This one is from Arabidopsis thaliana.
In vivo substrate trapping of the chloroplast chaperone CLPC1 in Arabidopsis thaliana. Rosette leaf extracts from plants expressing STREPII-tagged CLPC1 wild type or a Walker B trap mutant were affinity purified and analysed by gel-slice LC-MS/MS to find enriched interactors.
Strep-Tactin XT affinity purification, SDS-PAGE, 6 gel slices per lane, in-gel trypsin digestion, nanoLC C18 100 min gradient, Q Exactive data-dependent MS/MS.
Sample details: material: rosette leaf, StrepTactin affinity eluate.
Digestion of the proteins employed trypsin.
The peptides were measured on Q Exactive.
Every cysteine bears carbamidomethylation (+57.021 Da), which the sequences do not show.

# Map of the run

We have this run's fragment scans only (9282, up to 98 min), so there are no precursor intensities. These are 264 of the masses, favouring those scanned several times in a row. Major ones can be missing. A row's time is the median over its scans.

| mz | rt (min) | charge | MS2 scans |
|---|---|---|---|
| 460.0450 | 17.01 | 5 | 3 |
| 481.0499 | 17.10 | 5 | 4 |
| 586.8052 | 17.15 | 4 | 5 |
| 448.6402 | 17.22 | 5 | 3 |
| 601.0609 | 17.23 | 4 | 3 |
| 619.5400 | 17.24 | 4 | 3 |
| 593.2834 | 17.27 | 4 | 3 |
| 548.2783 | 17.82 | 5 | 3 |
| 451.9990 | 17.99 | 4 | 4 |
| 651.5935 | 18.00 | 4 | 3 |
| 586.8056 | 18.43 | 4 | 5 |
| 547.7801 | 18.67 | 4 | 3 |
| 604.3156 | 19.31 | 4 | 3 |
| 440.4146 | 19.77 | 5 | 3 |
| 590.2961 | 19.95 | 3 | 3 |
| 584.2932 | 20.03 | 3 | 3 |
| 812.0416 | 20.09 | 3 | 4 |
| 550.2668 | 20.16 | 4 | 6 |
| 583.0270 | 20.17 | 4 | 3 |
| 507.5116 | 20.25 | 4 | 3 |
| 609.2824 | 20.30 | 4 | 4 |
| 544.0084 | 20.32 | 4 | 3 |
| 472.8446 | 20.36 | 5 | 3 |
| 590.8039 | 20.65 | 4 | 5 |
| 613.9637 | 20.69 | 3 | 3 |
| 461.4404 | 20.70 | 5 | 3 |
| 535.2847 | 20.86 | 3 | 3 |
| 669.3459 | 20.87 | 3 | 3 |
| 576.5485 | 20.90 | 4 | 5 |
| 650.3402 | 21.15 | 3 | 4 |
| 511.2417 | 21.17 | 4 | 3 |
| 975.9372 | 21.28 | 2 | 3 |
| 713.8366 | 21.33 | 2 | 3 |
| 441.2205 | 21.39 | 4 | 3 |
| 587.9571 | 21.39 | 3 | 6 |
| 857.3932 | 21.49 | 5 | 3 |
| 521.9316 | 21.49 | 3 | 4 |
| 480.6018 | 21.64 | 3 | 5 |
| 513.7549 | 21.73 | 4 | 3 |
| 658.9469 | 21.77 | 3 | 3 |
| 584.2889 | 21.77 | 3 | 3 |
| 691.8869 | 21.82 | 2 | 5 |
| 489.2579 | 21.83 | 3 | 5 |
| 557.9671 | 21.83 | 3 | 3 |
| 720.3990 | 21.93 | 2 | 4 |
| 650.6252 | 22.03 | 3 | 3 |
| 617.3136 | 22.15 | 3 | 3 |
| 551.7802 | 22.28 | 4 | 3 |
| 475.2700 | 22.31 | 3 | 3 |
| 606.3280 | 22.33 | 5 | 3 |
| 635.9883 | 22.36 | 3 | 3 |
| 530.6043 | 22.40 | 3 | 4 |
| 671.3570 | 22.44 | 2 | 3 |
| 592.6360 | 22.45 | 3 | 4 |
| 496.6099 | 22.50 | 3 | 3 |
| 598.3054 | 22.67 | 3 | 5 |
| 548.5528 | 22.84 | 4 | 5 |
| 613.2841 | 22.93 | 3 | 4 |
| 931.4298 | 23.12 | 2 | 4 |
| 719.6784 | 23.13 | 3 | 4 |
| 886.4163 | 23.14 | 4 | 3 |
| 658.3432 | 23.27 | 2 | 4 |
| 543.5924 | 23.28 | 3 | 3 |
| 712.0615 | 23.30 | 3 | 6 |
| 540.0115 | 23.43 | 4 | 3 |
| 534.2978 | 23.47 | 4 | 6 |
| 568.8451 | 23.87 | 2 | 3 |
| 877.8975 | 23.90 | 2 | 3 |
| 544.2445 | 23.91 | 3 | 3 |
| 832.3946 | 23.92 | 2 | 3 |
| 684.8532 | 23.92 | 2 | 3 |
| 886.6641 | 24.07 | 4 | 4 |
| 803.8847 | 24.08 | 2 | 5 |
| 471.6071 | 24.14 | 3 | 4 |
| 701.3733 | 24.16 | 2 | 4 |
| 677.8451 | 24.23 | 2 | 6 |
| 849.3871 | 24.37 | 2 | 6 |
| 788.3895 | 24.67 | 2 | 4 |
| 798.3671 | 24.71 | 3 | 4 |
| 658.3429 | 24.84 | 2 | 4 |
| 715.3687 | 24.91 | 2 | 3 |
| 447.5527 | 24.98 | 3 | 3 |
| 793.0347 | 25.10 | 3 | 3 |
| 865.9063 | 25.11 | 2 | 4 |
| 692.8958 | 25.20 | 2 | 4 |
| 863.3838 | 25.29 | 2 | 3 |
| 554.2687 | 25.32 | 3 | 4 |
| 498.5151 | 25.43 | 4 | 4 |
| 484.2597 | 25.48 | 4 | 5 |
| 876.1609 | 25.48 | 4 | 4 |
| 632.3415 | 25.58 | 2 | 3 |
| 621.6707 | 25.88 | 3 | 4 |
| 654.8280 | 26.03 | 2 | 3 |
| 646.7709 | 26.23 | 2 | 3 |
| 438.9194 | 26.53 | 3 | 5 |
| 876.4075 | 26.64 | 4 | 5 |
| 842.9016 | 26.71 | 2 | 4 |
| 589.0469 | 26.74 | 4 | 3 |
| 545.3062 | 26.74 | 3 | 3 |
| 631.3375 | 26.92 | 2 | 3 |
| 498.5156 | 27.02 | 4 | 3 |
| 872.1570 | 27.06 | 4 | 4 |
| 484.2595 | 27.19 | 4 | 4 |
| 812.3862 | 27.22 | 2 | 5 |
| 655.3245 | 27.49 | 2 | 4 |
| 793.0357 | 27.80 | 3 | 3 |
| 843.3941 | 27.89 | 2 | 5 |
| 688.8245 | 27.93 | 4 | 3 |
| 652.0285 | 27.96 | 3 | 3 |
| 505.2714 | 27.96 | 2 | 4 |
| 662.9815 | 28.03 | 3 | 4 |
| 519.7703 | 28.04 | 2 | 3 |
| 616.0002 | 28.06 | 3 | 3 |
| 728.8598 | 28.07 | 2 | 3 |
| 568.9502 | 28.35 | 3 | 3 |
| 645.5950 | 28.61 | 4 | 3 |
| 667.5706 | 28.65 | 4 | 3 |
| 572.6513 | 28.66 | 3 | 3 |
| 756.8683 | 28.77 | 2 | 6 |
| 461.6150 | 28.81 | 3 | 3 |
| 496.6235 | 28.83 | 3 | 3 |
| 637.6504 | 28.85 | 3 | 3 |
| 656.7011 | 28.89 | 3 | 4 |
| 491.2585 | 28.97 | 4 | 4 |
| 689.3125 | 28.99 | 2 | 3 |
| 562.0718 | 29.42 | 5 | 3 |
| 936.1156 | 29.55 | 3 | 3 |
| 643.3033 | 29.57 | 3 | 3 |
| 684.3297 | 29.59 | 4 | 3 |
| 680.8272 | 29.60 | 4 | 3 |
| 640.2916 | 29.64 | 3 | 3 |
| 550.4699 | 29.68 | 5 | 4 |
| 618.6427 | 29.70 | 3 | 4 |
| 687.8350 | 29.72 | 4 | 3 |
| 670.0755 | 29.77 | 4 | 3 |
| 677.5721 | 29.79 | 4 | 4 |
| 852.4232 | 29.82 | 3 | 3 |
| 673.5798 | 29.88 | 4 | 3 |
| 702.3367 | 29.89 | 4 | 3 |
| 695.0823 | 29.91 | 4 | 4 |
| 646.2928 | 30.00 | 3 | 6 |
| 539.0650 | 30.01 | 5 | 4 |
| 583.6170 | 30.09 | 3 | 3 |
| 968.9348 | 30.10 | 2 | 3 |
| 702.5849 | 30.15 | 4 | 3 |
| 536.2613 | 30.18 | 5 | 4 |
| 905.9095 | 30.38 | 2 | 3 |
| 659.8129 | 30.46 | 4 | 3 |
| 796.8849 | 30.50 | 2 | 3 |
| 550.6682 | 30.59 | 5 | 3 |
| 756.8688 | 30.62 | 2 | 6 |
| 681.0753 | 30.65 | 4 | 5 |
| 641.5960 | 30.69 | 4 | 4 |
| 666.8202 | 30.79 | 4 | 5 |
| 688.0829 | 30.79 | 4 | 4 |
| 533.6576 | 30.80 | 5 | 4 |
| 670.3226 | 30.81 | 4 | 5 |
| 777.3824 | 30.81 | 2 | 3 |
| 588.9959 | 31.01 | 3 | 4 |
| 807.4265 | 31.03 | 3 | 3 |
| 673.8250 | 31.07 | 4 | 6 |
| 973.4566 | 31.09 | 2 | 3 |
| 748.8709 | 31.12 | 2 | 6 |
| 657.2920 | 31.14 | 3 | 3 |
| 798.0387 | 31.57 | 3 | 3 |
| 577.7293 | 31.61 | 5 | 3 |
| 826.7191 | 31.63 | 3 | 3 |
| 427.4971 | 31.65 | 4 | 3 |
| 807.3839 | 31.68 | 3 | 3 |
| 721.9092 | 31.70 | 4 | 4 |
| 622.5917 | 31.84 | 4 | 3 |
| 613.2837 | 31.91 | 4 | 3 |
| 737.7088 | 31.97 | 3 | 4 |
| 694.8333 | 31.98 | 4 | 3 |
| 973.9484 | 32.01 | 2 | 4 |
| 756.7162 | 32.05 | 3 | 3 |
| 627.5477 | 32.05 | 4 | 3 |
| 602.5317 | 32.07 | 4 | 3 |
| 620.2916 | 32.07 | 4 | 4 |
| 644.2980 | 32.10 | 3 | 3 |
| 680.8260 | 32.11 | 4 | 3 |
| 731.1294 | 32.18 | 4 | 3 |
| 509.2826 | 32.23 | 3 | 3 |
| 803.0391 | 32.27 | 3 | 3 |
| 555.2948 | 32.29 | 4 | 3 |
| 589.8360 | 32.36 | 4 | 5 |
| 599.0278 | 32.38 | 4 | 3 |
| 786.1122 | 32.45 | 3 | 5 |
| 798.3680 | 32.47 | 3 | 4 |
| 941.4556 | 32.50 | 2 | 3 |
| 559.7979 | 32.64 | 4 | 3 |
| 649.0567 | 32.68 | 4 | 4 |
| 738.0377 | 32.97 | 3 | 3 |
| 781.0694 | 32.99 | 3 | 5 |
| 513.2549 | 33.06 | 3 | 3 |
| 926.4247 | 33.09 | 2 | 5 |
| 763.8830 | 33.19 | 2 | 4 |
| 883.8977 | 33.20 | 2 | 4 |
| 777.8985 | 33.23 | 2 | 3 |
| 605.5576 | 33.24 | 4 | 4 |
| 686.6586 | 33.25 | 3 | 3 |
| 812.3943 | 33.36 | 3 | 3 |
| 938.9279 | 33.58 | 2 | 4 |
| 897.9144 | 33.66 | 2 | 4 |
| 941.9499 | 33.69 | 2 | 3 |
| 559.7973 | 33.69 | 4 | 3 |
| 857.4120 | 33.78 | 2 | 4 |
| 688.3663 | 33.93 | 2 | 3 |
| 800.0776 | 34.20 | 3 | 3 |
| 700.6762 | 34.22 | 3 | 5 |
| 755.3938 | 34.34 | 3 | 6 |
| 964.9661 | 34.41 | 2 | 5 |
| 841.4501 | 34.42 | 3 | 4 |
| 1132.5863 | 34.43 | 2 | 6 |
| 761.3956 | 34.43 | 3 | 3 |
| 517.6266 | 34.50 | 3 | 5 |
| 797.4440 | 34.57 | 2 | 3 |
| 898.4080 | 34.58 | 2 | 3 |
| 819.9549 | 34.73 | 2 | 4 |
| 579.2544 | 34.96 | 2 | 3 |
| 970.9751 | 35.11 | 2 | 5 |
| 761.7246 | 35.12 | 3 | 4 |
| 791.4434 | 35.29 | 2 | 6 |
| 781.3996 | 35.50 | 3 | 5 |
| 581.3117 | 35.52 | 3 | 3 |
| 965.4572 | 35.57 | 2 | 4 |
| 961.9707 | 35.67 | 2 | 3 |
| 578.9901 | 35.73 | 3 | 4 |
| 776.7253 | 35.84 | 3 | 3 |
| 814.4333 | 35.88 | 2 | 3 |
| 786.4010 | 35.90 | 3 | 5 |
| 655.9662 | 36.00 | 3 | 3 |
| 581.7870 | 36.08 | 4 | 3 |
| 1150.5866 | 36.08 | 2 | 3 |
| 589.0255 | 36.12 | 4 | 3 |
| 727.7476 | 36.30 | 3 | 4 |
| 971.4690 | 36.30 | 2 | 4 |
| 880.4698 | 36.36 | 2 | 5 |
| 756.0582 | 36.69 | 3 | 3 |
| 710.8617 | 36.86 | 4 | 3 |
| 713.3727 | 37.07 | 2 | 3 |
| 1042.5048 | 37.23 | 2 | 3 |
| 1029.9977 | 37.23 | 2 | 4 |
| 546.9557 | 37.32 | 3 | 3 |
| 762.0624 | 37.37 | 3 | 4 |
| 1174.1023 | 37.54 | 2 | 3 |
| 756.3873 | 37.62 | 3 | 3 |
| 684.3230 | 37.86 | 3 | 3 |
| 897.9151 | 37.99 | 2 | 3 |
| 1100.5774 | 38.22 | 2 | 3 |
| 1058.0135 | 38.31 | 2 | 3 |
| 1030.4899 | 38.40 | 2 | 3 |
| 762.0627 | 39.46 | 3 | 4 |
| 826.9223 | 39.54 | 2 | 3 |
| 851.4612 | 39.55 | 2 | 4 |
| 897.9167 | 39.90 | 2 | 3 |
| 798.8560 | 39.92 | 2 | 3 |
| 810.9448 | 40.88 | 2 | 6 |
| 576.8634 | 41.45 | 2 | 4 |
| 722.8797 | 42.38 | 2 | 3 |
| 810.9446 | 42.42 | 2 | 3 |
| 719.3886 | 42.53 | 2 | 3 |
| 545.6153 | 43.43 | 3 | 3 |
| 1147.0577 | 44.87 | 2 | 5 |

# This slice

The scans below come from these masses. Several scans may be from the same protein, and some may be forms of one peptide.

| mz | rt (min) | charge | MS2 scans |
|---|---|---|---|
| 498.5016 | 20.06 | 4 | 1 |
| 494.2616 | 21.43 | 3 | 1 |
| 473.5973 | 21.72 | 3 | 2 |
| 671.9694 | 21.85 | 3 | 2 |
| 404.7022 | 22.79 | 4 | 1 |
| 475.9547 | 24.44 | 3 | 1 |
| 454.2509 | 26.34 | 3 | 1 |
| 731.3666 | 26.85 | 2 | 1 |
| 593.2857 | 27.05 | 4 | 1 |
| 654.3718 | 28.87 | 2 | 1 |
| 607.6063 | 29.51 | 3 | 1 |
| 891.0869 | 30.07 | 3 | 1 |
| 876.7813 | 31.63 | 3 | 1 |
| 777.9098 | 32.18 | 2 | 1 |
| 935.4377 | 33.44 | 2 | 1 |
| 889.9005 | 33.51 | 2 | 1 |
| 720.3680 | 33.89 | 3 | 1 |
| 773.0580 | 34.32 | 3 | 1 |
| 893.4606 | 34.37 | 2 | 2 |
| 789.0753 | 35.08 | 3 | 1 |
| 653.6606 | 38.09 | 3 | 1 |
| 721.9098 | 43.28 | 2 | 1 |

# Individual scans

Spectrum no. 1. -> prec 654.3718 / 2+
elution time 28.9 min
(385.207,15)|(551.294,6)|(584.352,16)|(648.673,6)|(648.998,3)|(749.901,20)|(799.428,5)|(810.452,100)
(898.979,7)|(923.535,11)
Fragment matches: y7+ = 810.452; y5+ = 584.352; b4+ = 385.207; y8+ = 923.535
Matches:
  AAELLPEPALQR (strong)
Protein: Protease Do-like 7 (DEGP7, Q8RY22)

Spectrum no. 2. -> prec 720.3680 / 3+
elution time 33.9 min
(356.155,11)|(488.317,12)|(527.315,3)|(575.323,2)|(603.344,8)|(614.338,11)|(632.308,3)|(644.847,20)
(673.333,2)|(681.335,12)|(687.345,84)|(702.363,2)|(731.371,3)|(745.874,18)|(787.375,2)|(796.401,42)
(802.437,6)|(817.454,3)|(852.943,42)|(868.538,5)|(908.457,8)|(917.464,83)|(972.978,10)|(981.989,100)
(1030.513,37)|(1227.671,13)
Fragment matches: y17++ = 981.989; y18+++ = 687.345; y16++ = 917.464; y14++ = 796.401; y15++ = 852.943; y18++ = 1030.513; y11++ = 644.847; y13++ = 745.874; y4+ = 488.317; y17-H2O++ = 972.978; y5+ = 603.344; y16-H2O++ = 908.457; y7+ = 817.454; y12++ = 702.363
Matches:
  VPEELTSDSLRDVDDISLR (very strong)
Protein: Sucrose-phosphate synthase 4 (SPS4, F4JLK2)

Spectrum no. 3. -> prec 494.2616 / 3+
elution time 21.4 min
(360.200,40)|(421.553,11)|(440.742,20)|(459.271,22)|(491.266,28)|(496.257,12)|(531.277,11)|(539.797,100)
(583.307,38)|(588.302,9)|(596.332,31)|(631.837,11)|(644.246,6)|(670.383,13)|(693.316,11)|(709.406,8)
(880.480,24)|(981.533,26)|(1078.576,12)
Fragment matches: y11++ = 539.797; y4+ = 360.200; y12++ = 583.307; y6+ = 596.332; y10++ = 491.266; y10+ = 981.533; y9+ = 880.480; y5+ = 459.271; y9++ = 440.742; y11+ = 1078.576; y11-NH3++ = 531.277; y13++ = 631.837; y7+ = 709.406
Matches:
  FAPSPTGNLHVGGAR (very strong)
Protein: Glutamate--tRNA ligase, chloroplastic/mitochondrial (OVA3, Q9FEA2)

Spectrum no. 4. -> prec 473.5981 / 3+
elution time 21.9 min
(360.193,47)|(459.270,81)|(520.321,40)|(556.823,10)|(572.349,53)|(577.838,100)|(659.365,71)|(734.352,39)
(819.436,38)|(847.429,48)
Fragment matches: y10++ = 577.838; y4+ = 459.270; y11++ = 659.365; y5+ = 572.349; b7+ = 847.429; y3+ = 360.193; y9++ = 520.321; b6+ = 734.352; a7+ = 819.436
Matches:
  TYDRPTIIVANR (very strong)
Protein: Alpha-glucan water dikinase 1, chloroplastic (GWD1, Q9SAC6)

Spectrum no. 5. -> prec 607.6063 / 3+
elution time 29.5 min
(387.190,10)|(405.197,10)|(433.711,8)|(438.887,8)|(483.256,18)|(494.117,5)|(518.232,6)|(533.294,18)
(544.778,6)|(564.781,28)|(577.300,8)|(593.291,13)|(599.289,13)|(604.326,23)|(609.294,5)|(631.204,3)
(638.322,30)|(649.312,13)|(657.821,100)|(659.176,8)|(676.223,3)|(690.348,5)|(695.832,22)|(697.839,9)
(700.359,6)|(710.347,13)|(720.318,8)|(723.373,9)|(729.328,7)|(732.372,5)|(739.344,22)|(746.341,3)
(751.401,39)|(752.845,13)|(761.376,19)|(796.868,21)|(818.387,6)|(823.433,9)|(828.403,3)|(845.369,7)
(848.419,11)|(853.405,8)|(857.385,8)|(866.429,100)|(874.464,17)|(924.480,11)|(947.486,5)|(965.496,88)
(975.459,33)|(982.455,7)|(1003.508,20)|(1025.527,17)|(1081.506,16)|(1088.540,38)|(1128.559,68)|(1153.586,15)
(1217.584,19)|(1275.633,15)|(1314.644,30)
Fragment matches: y7+ = 866.429; y8+ = 965.496; y9+ = 1128.559; y6+ = 751.401; y10++ = 638.322; y9++ = 564.781; y5+ = 604.326; y11++ = 695.832; y12++ = 739.344; y13++ = 796.868; y8++ = 483.256; y4+ = 533.294; y10+ = 1275.633; y7-H2O+ = 848.419; y3-H2O+ = 387.190; y3+ = 405.197; y7++ = 433.711; y14-NH3++ = 845.369; y8-H2O+ = 947.486; b6-NH3+ = 676.223
Matches:
  NNDSDFYVDFAKEEK (very strong)
Protein: Alpha-glucan water dikinase 1, chloroplastic (GWD1, Q9SAC6)

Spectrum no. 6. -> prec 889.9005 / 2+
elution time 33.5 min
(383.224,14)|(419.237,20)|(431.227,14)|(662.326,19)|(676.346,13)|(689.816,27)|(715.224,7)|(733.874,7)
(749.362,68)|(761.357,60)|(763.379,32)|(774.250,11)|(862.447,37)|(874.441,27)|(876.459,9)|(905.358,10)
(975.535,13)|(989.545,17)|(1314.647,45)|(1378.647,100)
Fragment matches: -
Matches: unidentified

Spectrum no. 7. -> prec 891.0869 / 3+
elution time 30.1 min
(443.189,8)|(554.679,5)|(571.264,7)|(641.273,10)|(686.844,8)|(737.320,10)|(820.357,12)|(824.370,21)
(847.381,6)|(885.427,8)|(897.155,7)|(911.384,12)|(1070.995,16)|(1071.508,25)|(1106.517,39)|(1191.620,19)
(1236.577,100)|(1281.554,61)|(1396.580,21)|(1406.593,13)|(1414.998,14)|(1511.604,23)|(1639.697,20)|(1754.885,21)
Fragment matches: y24++ = 1236.577; y13+ = 1281.554; y22++ = 1106.517; y15+ = 1511.604; y14+ = 1396.580; y8+ = 824.370; y16+ = 1639.697; y21++ = 1070.995; y16++ = 820.357; y9+ = 911.384; y13++ = 641.273; y7+ = 737.320; b4-NH3+ = 443.189; b13-H2O++ = 686.844
Matches:
  QAPYAGAFLLKDDPSADSSSSTDAEK (strong)
Protein: Lon protease homolog 1, mitochondrial (LON1, P93655)

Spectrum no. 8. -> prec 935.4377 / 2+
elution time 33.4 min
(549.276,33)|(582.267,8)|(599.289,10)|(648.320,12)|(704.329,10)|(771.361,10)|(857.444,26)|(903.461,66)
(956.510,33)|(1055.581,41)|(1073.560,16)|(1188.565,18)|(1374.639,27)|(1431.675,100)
Fragment matches: y14+ = 1431.675; y8+ = 903.461; y4+ = 549.276; y13+ = 1374.639; y10+ = 1073.560; y15-H2O++ = 771.361
Matches:
  YFQGGEDGLAPSVWESK (strong)
Protein: Protein SWEETIE (SWEETIE, F4HRS2)

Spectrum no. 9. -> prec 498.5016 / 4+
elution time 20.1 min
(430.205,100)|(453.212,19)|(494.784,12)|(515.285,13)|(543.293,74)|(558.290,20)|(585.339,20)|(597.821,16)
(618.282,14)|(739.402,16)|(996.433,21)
Fragment matches: b4+ = 430.205; b5+ = 543.293; y8+ = 996.433; y3+ = 453.212; b7+ = 739.402; y10-NH3++ = 618.282
Matches:
  RTGDLPVQKEGEEVDYR (strong)
Protein: 4-hydroxy-3-methylbut-2-en-1-yl diphosphate synthase (ferredoxin), chloroplastic (ISPG, F4K0E8)

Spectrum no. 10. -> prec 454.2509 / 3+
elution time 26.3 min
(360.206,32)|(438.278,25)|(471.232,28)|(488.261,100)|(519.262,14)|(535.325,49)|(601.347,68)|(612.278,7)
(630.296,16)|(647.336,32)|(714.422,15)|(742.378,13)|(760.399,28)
Fragment matches: y4+ = 488.261; y5+ = 601.347; y3+ = 360.206; y4-NH3+ = 471.232; b6+ = 760.399; b5-NH3+ = 630.296; y6+ = 714.422; b4+ = 519.262; b6-H2O+ = 742.378
Matches:
  NKFEQLLQQGR (strong)
Protein: Sucrose-phosphate synthase 4 (SPS4, F4JLK2)

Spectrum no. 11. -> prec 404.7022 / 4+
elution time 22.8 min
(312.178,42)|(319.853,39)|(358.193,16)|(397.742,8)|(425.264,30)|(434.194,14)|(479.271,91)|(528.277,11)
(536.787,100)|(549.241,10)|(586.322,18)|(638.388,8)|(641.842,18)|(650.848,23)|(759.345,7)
Fragment matches: y8++ = 536.787; y7++ = 479.271; y2+ = 312.178; y7+++ = 319.853; y3+ = 425.264; y10++ = 650.848; y9++ = 586.322; y10-H2O++ = 641.842; y8+++ = 358.193; y8-NH3++ = 528.277; internal DYRN = 549.241; y6++ = 397.742
Matches:
  EGEEVDYRNVLHR (very strong)
Protein: 4-hydroxy-3-methylbut-2-en-1-yl diphosphate synthase (ferredoxin), chloroplastic (ISPG, F4K0E8)

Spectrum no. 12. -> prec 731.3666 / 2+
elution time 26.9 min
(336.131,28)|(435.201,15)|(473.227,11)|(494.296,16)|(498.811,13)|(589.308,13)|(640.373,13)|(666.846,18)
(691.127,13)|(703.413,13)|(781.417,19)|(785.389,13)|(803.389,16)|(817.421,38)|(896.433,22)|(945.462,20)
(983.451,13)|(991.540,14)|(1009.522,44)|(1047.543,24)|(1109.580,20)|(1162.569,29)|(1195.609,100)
Fragment matches: y11+ = 1195.609; y9+ = 1009.522; b3-H2O+ = 336.131; y8+ = 896.433; y7+ = 781.417; y12++ = 666.846; y4+ = 494.296; b4-H2O+ = 435.201; y11-H2O++ = 589.308
Matches:
  EHSVIDASETVFK (very strong)
Protein: Clustered mitochondria protein homolog (AT9943_LOCUS13402, A0A7G2EQQ3)

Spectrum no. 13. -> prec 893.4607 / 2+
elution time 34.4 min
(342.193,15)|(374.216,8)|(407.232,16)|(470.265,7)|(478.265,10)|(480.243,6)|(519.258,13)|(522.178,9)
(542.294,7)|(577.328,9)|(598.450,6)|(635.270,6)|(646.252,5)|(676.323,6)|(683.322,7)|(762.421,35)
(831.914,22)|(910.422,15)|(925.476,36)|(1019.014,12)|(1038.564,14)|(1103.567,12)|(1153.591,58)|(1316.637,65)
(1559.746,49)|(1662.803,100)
Fragment matches: y11+ = 1316.637; y10+ = 1153.591; y13+ = 1559.746; y8+ = 925.476; y7+ = 762.421; y3+ = 407.232; y9+ = 1038.564; y4+ = 478.265; y5+ = 577.328; b4+ = 470.265
Matches:
  LIDQYDLYGQVAYPK (very strong)
Protein: Sucrose-phosphate synthase 4 (SPS4, F4JLK2)

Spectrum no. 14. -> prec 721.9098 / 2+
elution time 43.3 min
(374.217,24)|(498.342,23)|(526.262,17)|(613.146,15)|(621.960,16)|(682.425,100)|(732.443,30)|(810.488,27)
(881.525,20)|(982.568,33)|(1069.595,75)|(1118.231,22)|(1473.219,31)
Fragment matches: y6+ = 682.425; y10+ = 1069.595; y9+ = 982.568; y7+ = 810.488; y8+ = 881.525
Matches:
  [Acetyl]-AIFSTAQPLSLPR (strong)
Protein: Pentatricopeptide repeat-containing protein At2g29760, chloroplastic (PCMP-H33, O82380)

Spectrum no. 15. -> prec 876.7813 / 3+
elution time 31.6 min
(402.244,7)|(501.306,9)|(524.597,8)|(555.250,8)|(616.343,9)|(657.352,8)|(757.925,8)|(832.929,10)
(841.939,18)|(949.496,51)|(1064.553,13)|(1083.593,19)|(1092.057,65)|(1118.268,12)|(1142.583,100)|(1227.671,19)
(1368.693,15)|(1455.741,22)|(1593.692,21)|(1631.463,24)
Fragment matches: y22++ = 1142.583; y21++ = 1092.057; y18++ = 949.496; y14+ = 1455.741; y12+ = 1227.671; y16++ = 841.939; y16-H2O++ = 832.929; y5+ = 501.306; y6+ = 616.343; y4+ = 402.244
Matches:
  TGSVTGDLSQNINNSGPLEKDVIGGR (strong)
Protein: ARM repeat superfamily protein (At5g27970, F4K5S0)

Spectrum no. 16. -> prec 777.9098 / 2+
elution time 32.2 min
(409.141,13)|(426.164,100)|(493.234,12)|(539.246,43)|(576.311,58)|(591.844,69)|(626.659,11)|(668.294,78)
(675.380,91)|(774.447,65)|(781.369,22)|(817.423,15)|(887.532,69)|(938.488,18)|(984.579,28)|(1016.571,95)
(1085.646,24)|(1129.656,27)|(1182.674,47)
Fragment matches: b4+ = 426.164; y9+ = 1016.571; y6+ = 675.380; b6+ = 668.294; y8+ = 887.532; y7+ = 774.447; y5+ = 576.311; b5+ = 539.246; y10+ = 1129.656; b7+ = 781.369; b4-NH3+ = 409.141
Matches:
  [Gln->pyro-Glu]-QGQELELVVGTDKR (strong)
Protein: Protease Do-like 7 (DEGP7, Q8RY22)

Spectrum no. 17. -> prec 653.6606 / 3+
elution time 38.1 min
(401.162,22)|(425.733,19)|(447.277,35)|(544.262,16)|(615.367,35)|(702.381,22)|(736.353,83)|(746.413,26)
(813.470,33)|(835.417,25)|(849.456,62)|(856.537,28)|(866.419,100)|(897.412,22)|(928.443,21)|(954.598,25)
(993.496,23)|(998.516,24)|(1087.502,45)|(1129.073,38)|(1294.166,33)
Fragment matches: y15++ = 866.419; y6+ = 736.353; y9+ = 1087.502; y7+ = 835.417; y9++ = 544.262
Matches:
  NIDATMILHDVPFTEDK (strong)
Protein: 4-hydroxy-3-methylbut-2-en-1-yl diphosphate synthase (ferredoxin), chloroplastic (ISPG, F4K0E8)

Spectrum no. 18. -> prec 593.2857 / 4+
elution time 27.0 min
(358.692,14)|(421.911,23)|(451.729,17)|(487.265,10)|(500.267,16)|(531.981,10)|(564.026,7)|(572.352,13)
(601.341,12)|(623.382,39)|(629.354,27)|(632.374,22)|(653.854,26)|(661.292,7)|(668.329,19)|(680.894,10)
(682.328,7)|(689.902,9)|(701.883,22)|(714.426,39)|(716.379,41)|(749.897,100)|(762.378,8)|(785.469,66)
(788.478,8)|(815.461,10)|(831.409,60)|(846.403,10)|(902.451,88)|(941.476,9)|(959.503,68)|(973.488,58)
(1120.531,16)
Fragment matches: y8+ = 902.451; y7+ = 831.409; y9+ = 973.488; y6+ = 716.379; y5+ = 629.354; y12++ = 668.329; y8++ = 451.729; y6++ = 358.692; b8-NH3+ = 846.403; b7+ = 762.378
Matches:
  ASSQKPYTDGTNFAADSGFHLR (strong)
Protein: Protein SWEETIE (SWEETIE, F4HRS2)

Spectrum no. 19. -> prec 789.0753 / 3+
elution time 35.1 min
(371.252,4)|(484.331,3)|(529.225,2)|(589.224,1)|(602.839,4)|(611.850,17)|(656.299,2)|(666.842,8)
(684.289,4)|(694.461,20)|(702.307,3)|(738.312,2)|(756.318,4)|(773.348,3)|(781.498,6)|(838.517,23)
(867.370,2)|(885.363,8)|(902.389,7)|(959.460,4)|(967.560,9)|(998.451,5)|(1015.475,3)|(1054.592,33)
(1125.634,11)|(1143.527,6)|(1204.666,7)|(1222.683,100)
Fragment matches: y12+ = 1222.683; y10+ = 1054.592; y8+ = 838.517; y6+ = 694.461; y12++ = 611.850; y11+ = 1125.634; y9+ = 967.560; b9-NH3+ = 885.363; b9+ = 902.389; y12-H2O+ = 1204.666; b11+ = 1143.527; y7+ = 781.498; b10-NH3+ = 998.451; y12-H2O++ = 602.839; b8-NH3+ = 756.318; b7-H2O+ = 684.289; y4+ = 484.331; b8+ = 773.348; b10+ = 1015.475; b7+ = 702.307; internal PASEGS = 529.225; b6+ = 589.224
Matches:
  SNQGSDLAELQPASEGSPLLVPR (very strong)
Protein: 4-hydroxy-3-methylbut-2-en-1-yl diphosphate synthase (ferredoxin), chloroplastic (ISPG, F4K0E8)

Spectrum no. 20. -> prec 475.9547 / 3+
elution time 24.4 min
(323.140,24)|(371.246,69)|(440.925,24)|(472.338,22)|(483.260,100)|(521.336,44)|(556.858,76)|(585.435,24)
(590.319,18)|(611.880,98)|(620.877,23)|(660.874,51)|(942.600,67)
Fragment matches: y11-H2O++ = 611.880; y10++ = 556.858; y8+ = 942.600; y9++ = 521.336; y5+ = 585.435
Matches:
  ANQAVNDKLLVLK (strong)
Protein: Alpha-glucan water dikinase 1, chloroplastic (GWD1, Q9SAC6)

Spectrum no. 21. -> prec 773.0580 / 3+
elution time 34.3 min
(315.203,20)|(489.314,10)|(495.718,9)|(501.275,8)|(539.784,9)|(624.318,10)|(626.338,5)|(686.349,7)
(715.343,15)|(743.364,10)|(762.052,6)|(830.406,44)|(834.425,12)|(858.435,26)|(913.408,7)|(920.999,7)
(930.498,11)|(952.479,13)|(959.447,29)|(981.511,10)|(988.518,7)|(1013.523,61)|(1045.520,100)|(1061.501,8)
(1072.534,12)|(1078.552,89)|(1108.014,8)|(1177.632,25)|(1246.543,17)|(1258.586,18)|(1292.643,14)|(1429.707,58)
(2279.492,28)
Fragment matches: y18++ = 1045.520; y9+ = 1078.552; y12+ = 1429.707; y10+ = 1177.632; internal KVS = 315.203; y11+ = 1292.643; y16++ = 952.479; y7+ = 834.425; y8+ = 981.511; y4+ = 489.314; y9++ = 539.784
Matches:
  NIDATM[Oxidation]ILHDVPFTEDKVSR (strong)
Protein: 4-hydroxy-3-methylbut-2-en-1-yl diphosphate synthase (ferredoxin), chloroplastic (ISPG, F4K0E8)

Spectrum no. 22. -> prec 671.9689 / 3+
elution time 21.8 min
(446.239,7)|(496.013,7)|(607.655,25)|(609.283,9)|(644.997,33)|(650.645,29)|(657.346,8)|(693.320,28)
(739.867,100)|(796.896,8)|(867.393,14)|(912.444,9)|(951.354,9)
Fragment matches: y12++ = 739.867; y7+ = 867.393; y13++ = 796.896; y4+ = 446.239
Matches:
  [Gln->pyro-Glu]-QM[Oxidation]YNPEKEKEEYEAAR (strong)
Protein: Alpha-glucan water dikinase 1, chloroplastic (GWD1, Q9SAC6)

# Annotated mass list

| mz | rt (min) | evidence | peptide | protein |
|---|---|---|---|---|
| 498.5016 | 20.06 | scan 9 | RTGDLPVQKEGEEVDYR | ISPG |
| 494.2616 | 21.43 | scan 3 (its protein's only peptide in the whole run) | FAPSPTGNLHVGGAR | OVA3 (rests on one peptide) |
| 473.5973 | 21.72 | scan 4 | TYDRPTIIVANR | GWD1 |
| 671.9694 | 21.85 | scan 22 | [Gln->pyro-Glu]-QM[Oxidation]YNPEKEKEEYEAAR | GWD1 |
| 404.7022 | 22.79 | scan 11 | EGEEVDYRNVLHR | ISPG |
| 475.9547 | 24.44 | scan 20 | ANQAVNDKLLVLK | GWD1 |
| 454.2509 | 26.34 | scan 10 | NKFEQLLQQGR | SPS4 |
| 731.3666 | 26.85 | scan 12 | EHSVIDASETVFK | Clustered mitochondria protein homolog (A0A7G2EQQ3) |
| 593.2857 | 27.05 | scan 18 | ASSQKPYTDGTNFAADSGFHLR | SWEETIE |
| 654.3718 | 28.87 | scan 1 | AAELLPEPALQR | DEGP7 |
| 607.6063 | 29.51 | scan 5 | NNDSDFYVDFAKEEK | GWD1 |
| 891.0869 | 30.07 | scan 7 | QAPYAGAFLLKDDPSADSSSSTDAEK | LON1 |
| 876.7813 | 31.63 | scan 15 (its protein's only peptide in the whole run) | TGSVTGDLSQNINNSGPLEKDVIGGR | ARM repeat superfamily protein (F4K5S0) (rests on one peptide) |
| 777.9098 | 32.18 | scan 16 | [Gln->pyro-Glu]-QGQELELVVGTDKR | DEGP7 |
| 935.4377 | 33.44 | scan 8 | YFQGGEDGLAPSVWESK | SWEETIE |
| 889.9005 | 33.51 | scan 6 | unlabelled | - |
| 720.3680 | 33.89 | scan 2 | VPEELTSDSLRDVDDISLR | SPS4 |
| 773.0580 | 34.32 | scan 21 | NIDATM[Oxidation]ILHDVPFTEDKVSR | ISPG |
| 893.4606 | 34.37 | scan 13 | LIDQYDLYGQVAYPK | SPS4 |
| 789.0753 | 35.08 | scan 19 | SNQGSDLAELQPASEGSPLLVPR | ISPG |
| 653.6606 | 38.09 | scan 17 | NIDATMILHDVPFTEDK | ISPG |
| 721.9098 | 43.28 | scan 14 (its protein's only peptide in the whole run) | [Acetyl]-AIFSTAQPLSLPR | PCMP-H33 (rests on one peptide) |

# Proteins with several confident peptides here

- Scans 1 and 16: 2 peptides of Protease Do-like 7 (DEGP7, Q8RY22). These scans cover residues 716-727 and 953-966 of its 1097 residues.
- Scans 2, 10 and 13: 3 peptides of Sucrose-phosphate synthase 4 (SPS4, F4JLK2). These scans cover residues 365-375, 564-578 and 709-727 of its 1050 residues.
- Scans 4, 5, 20 and 22: 4 peptides of Alpha-glucan water dikinase 1, chloroplastic (GWD1, Q9SAC6). These scans cover residues 230-245, 467-481, 968-979 and 1132-1144 of its 1399 residues.
- Scans 8 and 18: 2 peptides of Protein SWEETIE (SWEETIE, F4HRS2). These scans cover residues 720-736 and 1691-1712 of its 2222 residues.
- Scans 9, 11, 17, 19 and 21: 5 peptides of 4-hydroxy-3-methylbut-2-en-1-yl diphosphate synthase (ferredoxin), chloroplastic (ISPG, F4K0E8). These scans cover residues 50-72, 389-410 and 535-554 of its 741 residues.